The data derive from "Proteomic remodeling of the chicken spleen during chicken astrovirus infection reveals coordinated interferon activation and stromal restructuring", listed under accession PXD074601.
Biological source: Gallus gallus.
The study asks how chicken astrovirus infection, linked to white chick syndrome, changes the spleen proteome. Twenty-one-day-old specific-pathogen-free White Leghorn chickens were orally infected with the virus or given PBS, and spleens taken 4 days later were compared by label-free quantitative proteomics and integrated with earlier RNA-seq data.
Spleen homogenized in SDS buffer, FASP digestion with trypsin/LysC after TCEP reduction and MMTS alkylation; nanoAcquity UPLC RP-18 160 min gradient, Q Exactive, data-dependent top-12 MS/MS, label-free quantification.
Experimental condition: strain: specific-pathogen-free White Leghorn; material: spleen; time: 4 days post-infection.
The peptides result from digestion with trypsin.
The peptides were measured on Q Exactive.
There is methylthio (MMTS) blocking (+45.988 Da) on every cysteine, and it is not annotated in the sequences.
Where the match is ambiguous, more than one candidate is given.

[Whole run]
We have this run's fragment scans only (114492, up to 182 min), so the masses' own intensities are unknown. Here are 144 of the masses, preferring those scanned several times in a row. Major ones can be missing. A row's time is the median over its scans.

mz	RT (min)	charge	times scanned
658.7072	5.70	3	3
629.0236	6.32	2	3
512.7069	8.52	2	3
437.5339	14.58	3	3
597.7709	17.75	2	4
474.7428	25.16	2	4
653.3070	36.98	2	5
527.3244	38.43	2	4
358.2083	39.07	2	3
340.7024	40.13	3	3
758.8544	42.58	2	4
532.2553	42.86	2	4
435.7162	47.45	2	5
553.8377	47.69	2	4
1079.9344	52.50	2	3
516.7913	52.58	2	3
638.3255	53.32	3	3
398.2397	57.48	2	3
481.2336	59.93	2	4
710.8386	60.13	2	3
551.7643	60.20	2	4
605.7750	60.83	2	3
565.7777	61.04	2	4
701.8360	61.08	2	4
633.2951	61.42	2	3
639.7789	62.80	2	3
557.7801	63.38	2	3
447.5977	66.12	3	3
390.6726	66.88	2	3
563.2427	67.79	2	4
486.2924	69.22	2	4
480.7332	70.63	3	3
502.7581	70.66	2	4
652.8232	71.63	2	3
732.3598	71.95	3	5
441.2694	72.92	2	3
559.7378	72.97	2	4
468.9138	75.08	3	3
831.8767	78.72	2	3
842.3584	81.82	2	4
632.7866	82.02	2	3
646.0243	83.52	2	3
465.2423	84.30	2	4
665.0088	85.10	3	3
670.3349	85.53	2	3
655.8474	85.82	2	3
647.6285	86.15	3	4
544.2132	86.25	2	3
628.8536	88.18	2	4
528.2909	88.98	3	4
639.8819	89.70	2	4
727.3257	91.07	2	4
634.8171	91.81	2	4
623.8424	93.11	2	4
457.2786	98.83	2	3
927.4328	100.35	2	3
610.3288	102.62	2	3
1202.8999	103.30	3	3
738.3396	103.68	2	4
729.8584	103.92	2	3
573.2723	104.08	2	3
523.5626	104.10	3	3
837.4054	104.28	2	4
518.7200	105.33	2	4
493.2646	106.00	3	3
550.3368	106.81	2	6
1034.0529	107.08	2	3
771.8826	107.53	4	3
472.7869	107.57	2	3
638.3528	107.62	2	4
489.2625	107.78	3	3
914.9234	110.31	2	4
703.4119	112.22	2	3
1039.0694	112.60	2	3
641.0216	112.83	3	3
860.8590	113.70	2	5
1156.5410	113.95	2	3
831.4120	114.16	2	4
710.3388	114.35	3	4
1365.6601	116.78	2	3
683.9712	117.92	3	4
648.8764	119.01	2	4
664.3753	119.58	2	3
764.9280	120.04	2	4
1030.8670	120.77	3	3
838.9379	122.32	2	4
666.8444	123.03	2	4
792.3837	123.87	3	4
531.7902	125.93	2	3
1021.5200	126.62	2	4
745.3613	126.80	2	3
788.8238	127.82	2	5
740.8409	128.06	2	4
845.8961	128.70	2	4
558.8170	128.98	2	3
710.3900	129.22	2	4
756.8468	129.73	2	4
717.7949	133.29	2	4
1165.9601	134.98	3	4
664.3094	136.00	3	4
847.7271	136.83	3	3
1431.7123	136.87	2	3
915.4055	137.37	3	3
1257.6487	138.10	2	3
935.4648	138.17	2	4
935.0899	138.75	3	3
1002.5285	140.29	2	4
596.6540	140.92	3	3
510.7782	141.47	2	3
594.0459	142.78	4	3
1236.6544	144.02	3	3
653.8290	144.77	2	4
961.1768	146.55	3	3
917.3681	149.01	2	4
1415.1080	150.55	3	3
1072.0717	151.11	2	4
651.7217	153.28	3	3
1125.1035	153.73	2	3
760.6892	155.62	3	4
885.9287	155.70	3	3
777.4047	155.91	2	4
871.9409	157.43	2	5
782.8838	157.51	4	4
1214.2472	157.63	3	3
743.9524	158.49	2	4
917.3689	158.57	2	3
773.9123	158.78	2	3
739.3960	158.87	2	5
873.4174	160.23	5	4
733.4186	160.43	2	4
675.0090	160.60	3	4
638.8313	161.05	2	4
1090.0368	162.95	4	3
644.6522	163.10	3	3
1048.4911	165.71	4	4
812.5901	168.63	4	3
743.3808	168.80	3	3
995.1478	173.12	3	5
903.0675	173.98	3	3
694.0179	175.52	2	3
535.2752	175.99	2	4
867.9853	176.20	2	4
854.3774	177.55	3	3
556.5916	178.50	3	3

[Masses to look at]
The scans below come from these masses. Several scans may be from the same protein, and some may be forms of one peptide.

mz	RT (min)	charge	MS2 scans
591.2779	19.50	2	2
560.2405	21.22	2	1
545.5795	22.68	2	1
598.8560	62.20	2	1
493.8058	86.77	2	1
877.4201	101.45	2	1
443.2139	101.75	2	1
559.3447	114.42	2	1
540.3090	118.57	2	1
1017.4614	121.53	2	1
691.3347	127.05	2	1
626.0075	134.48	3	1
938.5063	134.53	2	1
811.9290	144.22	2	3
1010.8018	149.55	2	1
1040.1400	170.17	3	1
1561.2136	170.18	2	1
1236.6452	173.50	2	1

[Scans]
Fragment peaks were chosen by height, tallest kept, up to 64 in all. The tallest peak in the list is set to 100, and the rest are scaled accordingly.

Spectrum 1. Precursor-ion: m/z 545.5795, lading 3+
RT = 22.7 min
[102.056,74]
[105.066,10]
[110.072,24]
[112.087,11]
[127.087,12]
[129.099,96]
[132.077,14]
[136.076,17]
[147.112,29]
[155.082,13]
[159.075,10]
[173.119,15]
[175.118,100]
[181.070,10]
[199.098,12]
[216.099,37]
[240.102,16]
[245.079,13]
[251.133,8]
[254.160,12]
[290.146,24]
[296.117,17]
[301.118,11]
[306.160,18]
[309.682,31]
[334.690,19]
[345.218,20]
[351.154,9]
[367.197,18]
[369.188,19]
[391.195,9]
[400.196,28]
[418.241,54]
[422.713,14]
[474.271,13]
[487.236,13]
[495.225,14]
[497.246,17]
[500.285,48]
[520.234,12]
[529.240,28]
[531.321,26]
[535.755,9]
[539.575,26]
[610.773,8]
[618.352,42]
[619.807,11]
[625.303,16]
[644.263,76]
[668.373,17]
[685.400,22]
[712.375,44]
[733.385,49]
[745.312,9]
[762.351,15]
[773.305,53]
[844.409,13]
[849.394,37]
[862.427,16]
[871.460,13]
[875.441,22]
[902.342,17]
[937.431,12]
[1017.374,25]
Sequence: RQDEDEEDSLKDR, almost certain
Protein: FRY like transcription coactivator (FRYL, A0A8V0Z3Q1)
Peak identities:
  102.056 imm(E)
  112.087 imm(R-17)
  175.118 y1
  245.079 internal DE
  290.146 y2
  309.682 y5^2+
  367.197 y6^2+
  400.196 b3
  418.241 y3
  422.713 y7-18^2+
  487.236 y8-18^2+
  529.240 b4
  531.321 y4
  539.575 prec-18^3+
  618.352 y5
  644.263 b5
  733.385 y6
  745.312 a6
  773.305 b6
  844.409 y7-18
  862.427 y7
  902.342 b7
  1017.374 b8

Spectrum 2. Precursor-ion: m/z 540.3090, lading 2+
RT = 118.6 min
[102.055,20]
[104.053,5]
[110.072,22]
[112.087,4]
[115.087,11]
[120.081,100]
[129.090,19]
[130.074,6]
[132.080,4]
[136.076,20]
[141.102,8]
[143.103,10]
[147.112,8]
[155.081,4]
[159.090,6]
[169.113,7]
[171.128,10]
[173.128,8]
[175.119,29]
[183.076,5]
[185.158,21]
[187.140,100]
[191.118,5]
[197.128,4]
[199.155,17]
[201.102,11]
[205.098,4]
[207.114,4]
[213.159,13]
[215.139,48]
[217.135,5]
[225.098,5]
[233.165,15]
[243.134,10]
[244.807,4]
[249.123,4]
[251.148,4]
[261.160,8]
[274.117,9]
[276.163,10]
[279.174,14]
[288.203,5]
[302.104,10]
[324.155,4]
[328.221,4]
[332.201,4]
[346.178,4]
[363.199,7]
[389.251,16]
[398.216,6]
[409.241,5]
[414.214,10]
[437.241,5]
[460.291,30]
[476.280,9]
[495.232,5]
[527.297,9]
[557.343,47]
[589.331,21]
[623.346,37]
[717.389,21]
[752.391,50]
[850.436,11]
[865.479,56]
Sequence: TLIEFITSR, almost certain
Protein: FRY like transcription coactivator (FRYL, A0A8V0Z3Q1)
Peak identities:
  102.055 imm(E)
  112.087 imm(R-17)
  120.081 imm(F)
  175.119 y1
  197.128 b2-18
  215.139 b2
  328.221 b3
  346.178 y3-17
  363.199 y3
  476.280 y4
  623.346 y5
  752.391 y6
  865.479 y7

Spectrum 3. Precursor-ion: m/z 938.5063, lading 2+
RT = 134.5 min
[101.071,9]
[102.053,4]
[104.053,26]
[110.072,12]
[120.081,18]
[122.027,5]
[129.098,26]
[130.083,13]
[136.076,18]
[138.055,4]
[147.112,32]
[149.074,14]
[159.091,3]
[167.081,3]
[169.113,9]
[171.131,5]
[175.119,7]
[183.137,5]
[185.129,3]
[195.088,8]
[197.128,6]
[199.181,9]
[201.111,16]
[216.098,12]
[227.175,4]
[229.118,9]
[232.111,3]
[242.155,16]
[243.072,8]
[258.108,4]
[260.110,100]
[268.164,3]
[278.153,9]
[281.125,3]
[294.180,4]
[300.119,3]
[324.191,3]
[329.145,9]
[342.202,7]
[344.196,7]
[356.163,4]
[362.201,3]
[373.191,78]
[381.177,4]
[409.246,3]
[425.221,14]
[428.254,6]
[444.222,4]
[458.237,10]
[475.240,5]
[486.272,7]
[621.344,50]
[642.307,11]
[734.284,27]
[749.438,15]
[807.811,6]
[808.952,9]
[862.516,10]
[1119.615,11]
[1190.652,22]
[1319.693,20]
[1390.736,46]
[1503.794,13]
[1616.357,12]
Sequence: MQLIAEAEQLKPVFMK, almost certain
Protein: Sterol O-acyltransferase 1 (SOAT1, A0A8V0Y987)
Peak identities:
  101.071 imm(Q)
  104.053 imm(M)
  120.081 imm(F)
  147.112 y1
  185.129 internal IA
  197.128 internal PV
  199.181 internal LI-28
  227.175 internal LI
  232.111 a2
  258.108 internal EQ
  260.110 b2
  278.153 y2
  329.145 internal AEQ
  344.196 internal PVF
  356.163 b3-17
  373.191 b3
  425.221 y3
  486.272 b4
  621.344 y5
  749.438 y6
  808.952 y14^2+
  862.516 y7
  1119.615 y9
  1190.652 y10
  1319.693 y11
  1390.736 y12

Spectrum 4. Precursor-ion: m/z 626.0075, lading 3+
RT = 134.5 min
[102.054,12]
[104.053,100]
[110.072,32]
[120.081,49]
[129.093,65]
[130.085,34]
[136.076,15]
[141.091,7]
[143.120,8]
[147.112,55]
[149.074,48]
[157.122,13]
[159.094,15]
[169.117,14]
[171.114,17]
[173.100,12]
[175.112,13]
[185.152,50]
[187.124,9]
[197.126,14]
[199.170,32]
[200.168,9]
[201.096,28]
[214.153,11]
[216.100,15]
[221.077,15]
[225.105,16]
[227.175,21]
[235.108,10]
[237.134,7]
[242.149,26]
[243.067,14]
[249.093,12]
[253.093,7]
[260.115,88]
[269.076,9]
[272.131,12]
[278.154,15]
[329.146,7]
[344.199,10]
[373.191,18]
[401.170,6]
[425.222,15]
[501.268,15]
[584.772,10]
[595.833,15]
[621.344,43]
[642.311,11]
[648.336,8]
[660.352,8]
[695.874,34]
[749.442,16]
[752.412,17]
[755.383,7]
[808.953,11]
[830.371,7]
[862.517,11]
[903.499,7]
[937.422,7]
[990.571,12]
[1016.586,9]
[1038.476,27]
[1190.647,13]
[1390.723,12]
Same neutral mass as scan 3, in a different charge state and at about the same time. The peaks in common include scan 3's y2, y3, y5, y6, y7, y10, y12 and y14^2+.
Sequence: MQLIAEAEQLKPVFMK, almost certain
Protein: Sterol O-acyltransferase 1 (SOAT1, A0A8V0Y987)
Peak identities:
  102.054 imm(E)
  104.053 imm(M)
  120.081 imm(F)
  130.085 y1-17
  147.112 y1
  278.154 y2
  329.146 internal AEQ
  344.199 internal PVF
  373.191 b3
  425.222 y3
  595.833 y10^2+
  621.344 y5
  660.352 y11^2+
  695.874 y12^2+
  749.442 y6
  752.412 y13^2+
  808.953 y14^2+
  862.517 y7
  990.571 y8
  1190.647 y10
  1390.723 y12

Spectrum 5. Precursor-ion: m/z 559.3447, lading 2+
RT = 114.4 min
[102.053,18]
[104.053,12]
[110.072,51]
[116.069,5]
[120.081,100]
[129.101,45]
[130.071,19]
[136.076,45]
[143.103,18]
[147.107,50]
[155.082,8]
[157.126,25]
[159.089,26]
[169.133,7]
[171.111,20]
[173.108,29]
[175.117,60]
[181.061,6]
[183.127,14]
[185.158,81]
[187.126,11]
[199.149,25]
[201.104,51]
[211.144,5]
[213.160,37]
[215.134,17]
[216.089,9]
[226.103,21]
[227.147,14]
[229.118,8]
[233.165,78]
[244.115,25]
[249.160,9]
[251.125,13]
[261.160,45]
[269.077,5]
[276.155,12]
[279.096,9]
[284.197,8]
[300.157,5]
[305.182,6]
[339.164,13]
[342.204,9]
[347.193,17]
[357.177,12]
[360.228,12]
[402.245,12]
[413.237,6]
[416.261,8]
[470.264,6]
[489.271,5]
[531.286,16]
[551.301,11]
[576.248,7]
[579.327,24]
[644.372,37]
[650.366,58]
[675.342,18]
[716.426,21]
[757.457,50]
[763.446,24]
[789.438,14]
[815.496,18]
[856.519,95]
Sequence: FIVILEQVR via the M+1 peak, almost certain
Protein: Sterol O-acyltransferase 1 (SOAT1, A0A8V0Y987)
Peak identities:
  120.081 imm(F)
  175.117 y1
  233.165 a2
  261.160 b2
  339.164 internal EQV-18
  357.177 internal EQV
  360.228 b3
  402.245 y3
  531.286 y4
  644.372 y5
  757.457 y6
  856.519 y7

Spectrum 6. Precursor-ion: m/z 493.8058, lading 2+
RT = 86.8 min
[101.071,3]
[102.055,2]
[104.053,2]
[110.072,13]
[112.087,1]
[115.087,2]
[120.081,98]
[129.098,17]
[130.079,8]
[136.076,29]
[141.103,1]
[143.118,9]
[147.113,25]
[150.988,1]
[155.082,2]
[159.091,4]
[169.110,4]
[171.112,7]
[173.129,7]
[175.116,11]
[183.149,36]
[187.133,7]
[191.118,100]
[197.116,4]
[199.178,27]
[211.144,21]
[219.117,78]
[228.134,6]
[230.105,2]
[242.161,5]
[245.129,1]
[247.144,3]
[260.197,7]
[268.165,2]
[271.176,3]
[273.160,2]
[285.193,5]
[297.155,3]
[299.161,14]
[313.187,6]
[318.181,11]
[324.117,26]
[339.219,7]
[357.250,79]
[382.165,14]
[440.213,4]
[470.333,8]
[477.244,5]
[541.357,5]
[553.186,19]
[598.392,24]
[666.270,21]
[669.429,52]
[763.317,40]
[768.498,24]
Sequence: AFVAGALPIK, almost certain
Protein: RNA 3'-terminal phosphate cyclase (RTCA, A0A8V0ZP45)
Peak identities:
  120.081 imm(F)
  143.118 internal VA-28
  147.113 y1
  171.112 internal VA
  183.149 internal LP-28
  191.118 a2
  211.144 internal LP
  228.134 internal VAG
  247.144 internal FV
  260.197 y2
  313.187 internal AGAL
  318.181 b3
  357.250 y3
  470.333 y4
  598.392 y6
  669.429 y7
  768.498 y8

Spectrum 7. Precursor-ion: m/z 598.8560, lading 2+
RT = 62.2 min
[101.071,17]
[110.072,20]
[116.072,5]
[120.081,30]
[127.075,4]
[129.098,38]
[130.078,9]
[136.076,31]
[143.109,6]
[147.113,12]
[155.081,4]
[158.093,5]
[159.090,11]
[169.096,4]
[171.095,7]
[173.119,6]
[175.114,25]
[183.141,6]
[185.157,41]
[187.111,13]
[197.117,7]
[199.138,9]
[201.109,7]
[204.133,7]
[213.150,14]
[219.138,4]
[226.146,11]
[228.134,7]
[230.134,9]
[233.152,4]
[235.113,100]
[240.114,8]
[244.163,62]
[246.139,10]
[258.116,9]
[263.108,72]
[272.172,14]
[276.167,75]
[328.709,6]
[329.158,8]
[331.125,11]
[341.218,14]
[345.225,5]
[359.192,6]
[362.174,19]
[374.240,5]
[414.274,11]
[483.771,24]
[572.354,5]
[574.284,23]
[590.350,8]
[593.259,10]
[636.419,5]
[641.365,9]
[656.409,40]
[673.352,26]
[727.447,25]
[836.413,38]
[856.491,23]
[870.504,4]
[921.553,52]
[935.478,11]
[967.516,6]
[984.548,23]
Sequence: LVQEAPTIAVR, more likely than not
Protein: Centrosomal protein 57 (CEP57, A0A8V0XT96), if the peptide is right
Peak identities:
  101.071 imm(Q)
  158.093 y1-17
  328.709 y6^2+
  341.218 b3
  345.225 y3
  483.771 y9-18^2+
  656.409 y6
  727.447 y7
  856.491 y8
  967.516 y9-17
  984.548 y9

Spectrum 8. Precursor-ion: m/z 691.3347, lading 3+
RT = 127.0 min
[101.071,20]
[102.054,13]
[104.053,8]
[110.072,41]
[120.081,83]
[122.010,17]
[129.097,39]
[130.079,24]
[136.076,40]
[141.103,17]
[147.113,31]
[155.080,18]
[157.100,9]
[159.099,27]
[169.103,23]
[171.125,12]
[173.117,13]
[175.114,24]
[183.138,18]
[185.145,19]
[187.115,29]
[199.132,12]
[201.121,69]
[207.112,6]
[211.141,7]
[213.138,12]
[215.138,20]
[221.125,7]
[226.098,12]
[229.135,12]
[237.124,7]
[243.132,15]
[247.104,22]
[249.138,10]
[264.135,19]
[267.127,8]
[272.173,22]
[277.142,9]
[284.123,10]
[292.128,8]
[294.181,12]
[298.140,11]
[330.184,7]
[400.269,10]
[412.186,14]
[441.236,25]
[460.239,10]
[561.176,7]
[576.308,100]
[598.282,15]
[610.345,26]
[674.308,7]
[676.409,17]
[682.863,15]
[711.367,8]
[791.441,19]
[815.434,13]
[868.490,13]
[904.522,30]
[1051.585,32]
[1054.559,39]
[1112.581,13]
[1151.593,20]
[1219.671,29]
Sequence: QYCPAENPAFLDYLKPR via the M+1 peak, almost certain
Protein: Sterol O-acyltransferase 1 (SOAT1, A0A8V0Y987)
Peak identities:
  101.071 a1
  102.054 imm(E)
  120.081 imm(F)
  136.076 imm(Y)
  264.135 a2
  272.173 y2
  292.128 b2
  298.140 internal PAE
  400.269 y3
  610.345 y10^2+
  676.409 y5
  791.441 y6
  904.522 y7
  1051.585 y8
  1219.671 y10

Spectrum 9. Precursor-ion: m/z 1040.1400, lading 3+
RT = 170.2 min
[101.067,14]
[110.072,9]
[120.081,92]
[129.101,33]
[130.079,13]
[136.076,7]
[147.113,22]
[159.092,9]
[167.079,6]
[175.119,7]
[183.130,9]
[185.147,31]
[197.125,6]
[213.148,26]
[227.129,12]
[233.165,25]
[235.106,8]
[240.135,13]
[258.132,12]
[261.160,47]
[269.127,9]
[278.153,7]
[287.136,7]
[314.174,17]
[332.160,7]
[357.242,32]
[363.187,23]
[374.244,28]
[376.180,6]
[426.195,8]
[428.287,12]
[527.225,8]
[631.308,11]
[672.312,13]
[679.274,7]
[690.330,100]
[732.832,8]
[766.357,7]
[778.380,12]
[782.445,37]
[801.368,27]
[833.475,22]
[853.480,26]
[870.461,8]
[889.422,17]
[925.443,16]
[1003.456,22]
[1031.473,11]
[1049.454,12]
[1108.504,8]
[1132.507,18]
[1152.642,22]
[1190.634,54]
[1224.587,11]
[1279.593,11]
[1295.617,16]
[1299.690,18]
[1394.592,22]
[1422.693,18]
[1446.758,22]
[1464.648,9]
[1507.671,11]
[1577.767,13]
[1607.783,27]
Sequence: VLTCTDLEQGPNFFLDFENAQPTESEK, highly likely
Protein: CYFIP related Rac1 interactor B (FAM49B, A0A8V0Y5A7)
Peak identities:
  120.081 imm(F)
  129.101 y1-18
  147.113 y1
  363.187 y3
  672.312 y6-18
  679.274 b6
  690.330 y6
  801.368 y7-17
  889.422 y8
  1003.456 y9
  1031.473 b9-18
  1049.454 b9
  1132.507 y10
  1279.593 y11
  1394.592 y12
  1464.648 b13
  1507.671 y13

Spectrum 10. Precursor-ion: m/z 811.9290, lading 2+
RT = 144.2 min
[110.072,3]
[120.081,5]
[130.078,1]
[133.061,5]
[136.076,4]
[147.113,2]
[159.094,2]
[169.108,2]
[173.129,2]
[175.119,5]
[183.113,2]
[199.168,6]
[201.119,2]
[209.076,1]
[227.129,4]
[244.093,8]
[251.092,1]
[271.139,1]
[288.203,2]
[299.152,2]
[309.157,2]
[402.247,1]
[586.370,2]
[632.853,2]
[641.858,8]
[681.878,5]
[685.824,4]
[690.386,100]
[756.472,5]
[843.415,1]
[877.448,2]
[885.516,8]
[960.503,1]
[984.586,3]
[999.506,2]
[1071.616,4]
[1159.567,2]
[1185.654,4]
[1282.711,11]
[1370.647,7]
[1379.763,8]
Sequence: DQPPNSVEGLLNALR, almost certain
Protein: CYFIP related Rac1 interactor B (FAM49B, A0A8V0Y5A7)
Peak identities:
  175.119 y1
  244.093 b2
  288.203 y2
  309.157 internal PPN
  586.370 y5
  632.853 y12-18^2+
  641.858 y12^2+
  681.878 y13-17^2+
  690.386 y13^2+
  756.472 y7
  885.516 y8
  984.586 y9
  1071.616 y10
  1185.654 y11
  1282.711 y12
  1379.763 y13

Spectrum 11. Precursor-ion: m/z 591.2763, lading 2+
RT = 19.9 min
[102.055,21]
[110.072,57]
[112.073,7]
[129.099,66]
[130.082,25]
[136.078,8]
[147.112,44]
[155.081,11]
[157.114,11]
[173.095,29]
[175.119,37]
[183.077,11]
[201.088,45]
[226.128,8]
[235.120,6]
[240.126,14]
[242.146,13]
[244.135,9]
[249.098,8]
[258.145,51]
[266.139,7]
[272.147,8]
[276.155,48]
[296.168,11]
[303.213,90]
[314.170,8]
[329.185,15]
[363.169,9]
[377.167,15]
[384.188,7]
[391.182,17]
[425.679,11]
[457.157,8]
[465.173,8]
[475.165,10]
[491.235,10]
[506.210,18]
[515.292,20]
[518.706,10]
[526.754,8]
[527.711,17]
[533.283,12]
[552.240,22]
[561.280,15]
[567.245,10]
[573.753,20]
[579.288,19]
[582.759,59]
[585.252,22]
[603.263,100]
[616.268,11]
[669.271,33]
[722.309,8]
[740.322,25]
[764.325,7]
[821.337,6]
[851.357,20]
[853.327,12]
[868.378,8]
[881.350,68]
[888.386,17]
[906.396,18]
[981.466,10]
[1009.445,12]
Sequence: EAIQHPN[Deamidated]DEK, almost certain
Protein: CYFIP related Rac1 interactor B (FAM49B, A0A8V0Y5A7)
Peak identities:
  102.055 a1
  110.072 imm(H)
  147.112 y1
  173.095 a2
  183.077 b2-18
  201.088 b2
  235.120 internal HP
  258.145 y2-18
  276.155 y2
  314.170 b3
  391.182 y3
  457.157 internal PN[Deamidated]DE
  465.173 internal HPN[Deamidated]D
  491.235 y8^2+
  506.210 y4
  526.754 y9^2+
  561.280 b5-18
  579.288 b5
  582.759 prec-17^2+
  585.252 y5-18
  603.263 y5
  722.309 y6-18
  740.322 y6
  851.357 y7-17
  868.378 y7
  888.386 b8-18
  906.396 b8
  981.466 y8

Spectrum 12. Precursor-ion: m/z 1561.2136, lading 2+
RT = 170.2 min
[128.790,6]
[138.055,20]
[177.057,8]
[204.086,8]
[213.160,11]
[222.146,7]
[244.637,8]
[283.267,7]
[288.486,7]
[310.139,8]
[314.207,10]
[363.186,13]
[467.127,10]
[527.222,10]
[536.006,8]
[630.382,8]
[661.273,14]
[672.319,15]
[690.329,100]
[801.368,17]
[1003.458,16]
Sequence: VLTCTDLEQGPNFFLDFENAQPTESEK via the M+3 peak, about even
Protein: CYFIP related Rac1 interactor B (FAM49B, A0A8V0Y5A7), if the peptide is right
Peak identities:
  213.160 b2
  314.207 b3
  363.186 y3
  467.127 internal TCTD
  661.273 b6-18
  672.319 y6-18
  690.329 y6
  801.368 y7-17
  1003.458 y9

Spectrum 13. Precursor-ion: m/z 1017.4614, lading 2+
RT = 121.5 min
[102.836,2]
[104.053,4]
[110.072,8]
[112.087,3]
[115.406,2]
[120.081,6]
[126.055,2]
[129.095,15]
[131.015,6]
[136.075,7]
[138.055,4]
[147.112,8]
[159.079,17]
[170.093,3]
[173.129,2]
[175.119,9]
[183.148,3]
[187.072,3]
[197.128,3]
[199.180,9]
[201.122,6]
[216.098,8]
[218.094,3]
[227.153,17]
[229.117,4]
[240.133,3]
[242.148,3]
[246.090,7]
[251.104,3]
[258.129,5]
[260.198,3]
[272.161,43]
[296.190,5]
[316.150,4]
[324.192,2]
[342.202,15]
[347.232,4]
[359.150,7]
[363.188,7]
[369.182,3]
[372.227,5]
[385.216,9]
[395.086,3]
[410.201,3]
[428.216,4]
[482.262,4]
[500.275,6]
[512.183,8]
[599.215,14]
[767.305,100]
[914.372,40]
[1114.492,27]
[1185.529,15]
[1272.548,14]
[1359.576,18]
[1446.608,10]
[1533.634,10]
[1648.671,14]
Sequence: SALLDSSSSASLFPASCSEK via the M+1 peak, almost certain
Protein: Sterol O-acyltransferase 1 (SOAT1, A0A8V0Y987)
Peak identities:
  120.081 imm(F)
  147.112 y1
  159.079 b2
  173.129 internal SL-28
  201.122 internal SL
  229.117 internal LD
  272.161 b3
  316.150 internal LDS
  342.202 internal LLD
  363.188 y3
  482.262 b5-18
  500.275 b5
  512.183 y4
  599.215 y5
  767.305 y7
  914.372 y8
  1114.492 y10
  1185.529 y11
  1272.548 y12
  1359.576 y13
  1446.608 y14
  1533.634 y15
  1648.671 y16

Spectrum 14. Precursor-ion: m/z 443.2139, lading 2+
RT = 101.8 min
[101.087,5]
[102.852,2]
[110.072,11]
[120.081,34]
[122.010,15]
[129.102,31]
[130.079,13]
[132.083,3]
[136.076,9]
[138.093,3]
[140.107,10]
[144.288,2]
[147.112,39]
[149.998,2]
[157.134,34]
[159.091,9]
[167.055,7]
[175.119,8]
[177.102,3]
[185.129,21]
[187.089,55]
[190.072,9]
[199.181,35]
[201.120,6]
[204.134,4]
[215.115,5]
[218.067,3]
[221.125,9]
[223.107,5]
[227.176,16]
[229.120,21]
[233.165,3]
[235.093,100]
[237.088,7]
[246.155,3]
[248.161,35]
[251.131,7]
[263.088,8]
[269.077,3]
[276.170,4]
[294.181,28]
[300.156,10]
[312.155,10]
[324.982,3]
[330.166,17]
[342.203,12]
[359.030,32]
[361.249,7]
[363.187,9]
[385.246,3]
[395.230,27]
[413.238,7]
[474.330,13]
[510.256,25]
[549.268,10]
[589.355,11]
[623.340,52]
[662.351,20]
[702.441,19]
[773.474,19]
Sequence: CLLDTFK, highly likely
Protein: Integrin-linked kinase-associated serine/threonine phosphatase 2C (ILKAP, E1BYA9)
Peak identities:
  120.081 imm(F)
  122.010 a1
  129.102 y1-18
  147.112 y1
  235.093 a2
  263.088 b2
  276.170 y2-18
  294.181 y2
  312.155 internal LDT-18
  330.166 internal LDT
  342.203 internal LLD
  395.230 y3
  510.256 y4
  623.340 y5

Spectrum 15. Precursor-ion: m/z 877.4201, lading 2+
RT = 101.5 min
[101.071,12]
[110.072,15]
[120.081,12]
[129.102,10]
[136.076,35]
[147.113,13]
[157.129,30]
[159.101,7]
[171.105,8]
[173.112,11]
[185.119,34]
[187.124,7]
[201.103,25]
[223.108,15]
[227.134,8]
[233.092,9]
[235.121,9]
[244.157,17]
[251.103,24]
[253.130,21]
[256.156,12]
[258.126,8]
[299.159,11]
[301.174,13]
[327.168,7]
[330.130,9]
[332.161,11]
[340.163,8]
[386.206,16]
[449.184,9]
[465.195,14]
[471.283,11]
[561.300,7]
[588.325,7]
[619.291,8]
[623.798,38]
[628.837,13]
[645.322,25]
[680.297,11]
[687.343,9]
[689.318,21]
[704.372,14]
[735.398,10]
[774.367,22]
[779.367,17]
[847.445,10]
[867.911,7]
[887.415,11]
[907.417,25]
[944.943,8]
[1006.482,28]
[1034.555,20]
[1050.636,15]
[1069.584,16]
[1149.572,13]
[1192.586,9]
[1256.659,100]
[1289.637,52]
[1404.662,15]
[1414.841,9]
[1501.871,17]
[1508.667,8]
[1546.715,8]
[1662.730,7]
Sequence: YSVDPSVVNISDEMAK, almost certain
Protein: Anion exchange protein (SLC4A7, A0A3Q2UMA3)
Peak identities:
  129.102 y1-18
  136.076 imm(Y)
  147.113 y1
  223.108 a2
  233.092 b2-18
  251.103 b2
  332.161 b3-18
  465.195 b4
  645.322 y12^2+
  680.297 y6
  907.417 y8
  1006.482 y9
  1192.586 y11
  1289.637 y12
  1404.662 y13

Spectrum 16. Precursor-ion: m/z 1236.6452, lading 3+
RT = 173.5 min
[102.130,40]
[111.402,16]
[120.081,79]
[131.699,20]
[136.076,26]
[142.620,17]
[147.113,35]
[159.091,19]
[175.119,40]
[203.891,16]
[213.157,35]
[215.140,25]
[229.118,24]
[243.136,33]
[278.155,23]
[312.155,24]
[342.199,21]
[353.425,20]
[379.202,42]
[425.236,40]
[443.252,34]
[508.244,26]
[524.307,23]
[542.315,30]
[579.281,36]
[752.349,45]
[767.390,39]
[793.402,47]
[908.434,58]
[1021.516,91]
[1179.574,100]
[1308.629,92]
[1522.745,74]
Sequence: LVETVGDAGEEAQGFVIELLLTLESAIDTLAETMK via the M+2 peak, highly likely
Protein: FRY like transcription coactivator (FRYL, A0A8V0Z3Q1)
Peak identities:
  120.081 imm(F)
  147.113 y1
  213.157 b2
  215.140 internal LT
  229.118 internal VE
  278.155 y2
  342.199 b3
  379.202 y3
  425.236 b4-18
  443.252 b4
  508.244 y4
  524.307 b5-18
  542.315 b5
  579.281 y5
  767.390 b8-18
  793.402 y7
  908.434 y8
  1021.516 y9
  1179.574 y11
  1308.629 y12
  1522.745 y14

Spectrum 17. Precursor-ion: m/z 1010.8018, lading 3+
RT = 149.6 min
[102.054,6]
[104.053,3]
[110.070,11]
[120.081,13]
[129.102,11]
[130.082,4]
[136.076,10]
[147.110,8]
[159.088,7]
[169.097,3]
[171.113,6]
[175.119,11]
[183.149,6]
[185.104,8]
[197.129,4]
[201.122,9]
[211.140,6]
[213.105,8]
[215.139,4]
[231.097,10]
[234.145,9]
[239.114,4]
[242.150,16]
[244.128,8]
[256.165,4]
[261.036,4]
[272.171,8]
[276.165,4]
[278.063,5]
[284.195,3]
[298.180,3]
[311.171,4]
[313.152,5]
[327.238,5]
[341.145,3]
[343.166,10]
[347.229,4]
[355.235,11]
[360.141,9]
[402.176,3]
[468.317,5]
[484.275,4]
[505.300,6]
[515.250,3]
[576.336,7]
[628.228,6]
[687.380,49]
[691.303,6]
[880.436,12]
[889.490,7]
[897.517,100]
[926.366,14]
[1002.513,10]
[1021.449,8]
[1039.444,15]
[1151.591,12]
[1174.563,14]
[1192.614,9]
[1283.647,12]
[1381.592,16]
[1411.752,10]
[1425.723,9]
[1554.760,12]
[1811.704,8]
Sequence: EDMQDAHVILNDITEECQPLPSQVTR via the M+3 peak, highly likely
Protein: Integrin-linked kinase-associated serine/threonine phosphatase 2C (ILKAP, E1BYA9)
Peak identities:
  102.054 a1
  104.053 imm(M)
  110.070 imm(H)
  175.119 y1
  197.129 internal IT-18
  201.122 internal VT
  215.139 internal IT
  231.097 internal TE
  276.165 y2
  278.063 internal CQ
  360.141 internal TEE
  687.380 y6
  691.303 b12^2+
  897.517 y8
  926.366 b8
  1021.449 b9-18
  1039.444 b9
  1174.563 y10
  1381.592 b12

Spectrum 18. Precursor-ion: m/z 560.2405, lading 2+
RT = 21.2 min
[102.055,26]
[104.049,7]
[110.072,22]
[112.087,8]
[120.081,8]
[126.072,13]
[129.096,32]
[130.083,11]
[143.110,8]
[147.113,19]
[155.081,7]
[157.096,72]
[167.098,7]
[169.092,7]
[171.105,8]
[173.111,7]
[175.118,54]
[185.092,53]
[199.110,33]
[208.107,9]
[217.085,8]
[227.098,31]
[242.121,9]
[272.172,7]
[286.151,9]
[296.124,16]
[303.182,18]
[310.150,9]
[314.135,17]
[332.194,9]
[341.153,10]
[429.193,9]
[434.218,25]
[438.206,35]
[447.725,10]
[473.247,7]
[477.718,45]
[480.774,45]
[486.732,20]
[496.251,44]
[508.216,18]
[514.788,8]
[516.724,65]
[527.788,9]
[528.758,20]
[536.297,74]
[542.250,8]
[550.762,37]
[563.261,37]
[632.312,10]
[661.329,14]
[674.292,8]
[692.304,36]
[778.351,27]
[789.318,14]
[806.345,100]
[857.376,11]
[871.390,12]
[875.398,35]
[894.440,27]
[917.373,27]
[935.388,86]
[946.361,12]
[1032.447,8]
Sequence: SPENEEMQR, almost certain
Protein: Sterol O-acyltransferase 1 (SOAT1, A0A8V0Y987)
Peak identities:
  102.055 imm(E)
  112.087 imm(R-17)
  157.096 a2
  175.118 y1
  185.092 b2
  286.151 y2-17
  296.124 b3-18
  314.135 b3
  434.218 y3
  508.216 y8-17^2+
  516.724 y8^2+
  563.261 y4
  674.292 y5-18
  692.304 y5
  789.318 y6-17
  806.345 y6
  917.373 y7-18
  935.388 y7
  1032.447 y8

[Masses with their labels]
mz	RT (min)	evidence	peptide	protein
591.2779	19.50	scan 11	EAIQHPN[Deamidated]DEK	FAM49B
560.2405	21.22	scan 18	SPENEEMQR	SOAT1
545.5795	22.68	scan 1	RQDEDEEDSLKDR	FRYL
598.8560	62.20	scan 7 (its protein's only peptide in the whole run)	LVQEAPTIAVR (uncertain)	CEP57, if the peptide is right (rests on one peptide)
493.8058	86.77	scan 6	AFVAGALPIK	RTCA
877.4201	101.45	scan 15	YSVDPSVVNISDEMAK	SLC4A7
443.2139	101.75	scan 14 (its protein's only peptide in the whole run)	CLLDTFK	ILKAP (rests on one peptide)
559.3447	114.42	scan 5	FIVILEQVR via the M+1 peak	SOAT1
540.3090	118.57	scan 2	TLIEFITSR	FRYL
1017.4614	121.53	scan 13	SALLDSSSSASLFPASCSEK via the M+1 peak	SOAT1
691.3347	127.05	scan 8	QYCPAENPAFLDYLKPR via the M+1 peak	SOAT1
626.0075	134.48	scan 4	MQLIAEAEQLKPVFMK	SOAT1
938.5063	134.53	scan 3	MQLIAEAEQLKPVFMK	SOAT1
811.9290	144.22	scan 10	DQPPNSVEGLLNALR	FAM49B
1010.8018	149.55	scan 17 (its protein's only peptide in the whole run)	EDMQDAHVILNDITEECQPLPSQVTR via the M+3 peak	ILKAP (rests on one peptide)
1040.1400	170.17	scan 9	VLTCTDLEQGPNFFLDFENAQPTESEK	FAM49B
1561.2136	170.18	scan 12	VLTCTDLEQGPNFFLDFENAQPTESEK via the M+3 peak (uncertain)	FAM49B, if the peptide is right
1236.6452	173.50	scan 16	LVETVGDAGEEAQGFVIELLLTLESAIDTLAETMK via the M+2 peak	FRYL

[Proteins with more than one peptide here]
- Scans 1, 2 and 16: 3 peptides of FRY like transcription coactivator (FRYL, A0A8V0Z3Q1). These scans cover residues 1416-1428, 1839-1847 and 1939-1973 of its 3098 residues.
- Scans 3, 4, 5, 8, 13 and 18: 5 peptides of Sterol O-acyltransferase 1 (SOAT1, A0A8V0Y987). These scans cover residues 133-141, 167-182, 199-218, 368-376 and 640-656 of its 664 residues.
- Scans 9, 10 and 11: 3 peptides of CYFIP related Rac1 interactor B (FAM49B, A0A8V0Y5A7). These scans cover residues 73-99, 131-140 and 356-370 of its 390 residues. Scan 12 may belong here too.
- Scans 14 and 17: 2 peptides of Integrin-linked kinase-associated serine/threonine phosphatase 2C (ILKAP, E1BYA9). These scans cover residues 116-141 and 187-193 of its 389 residues.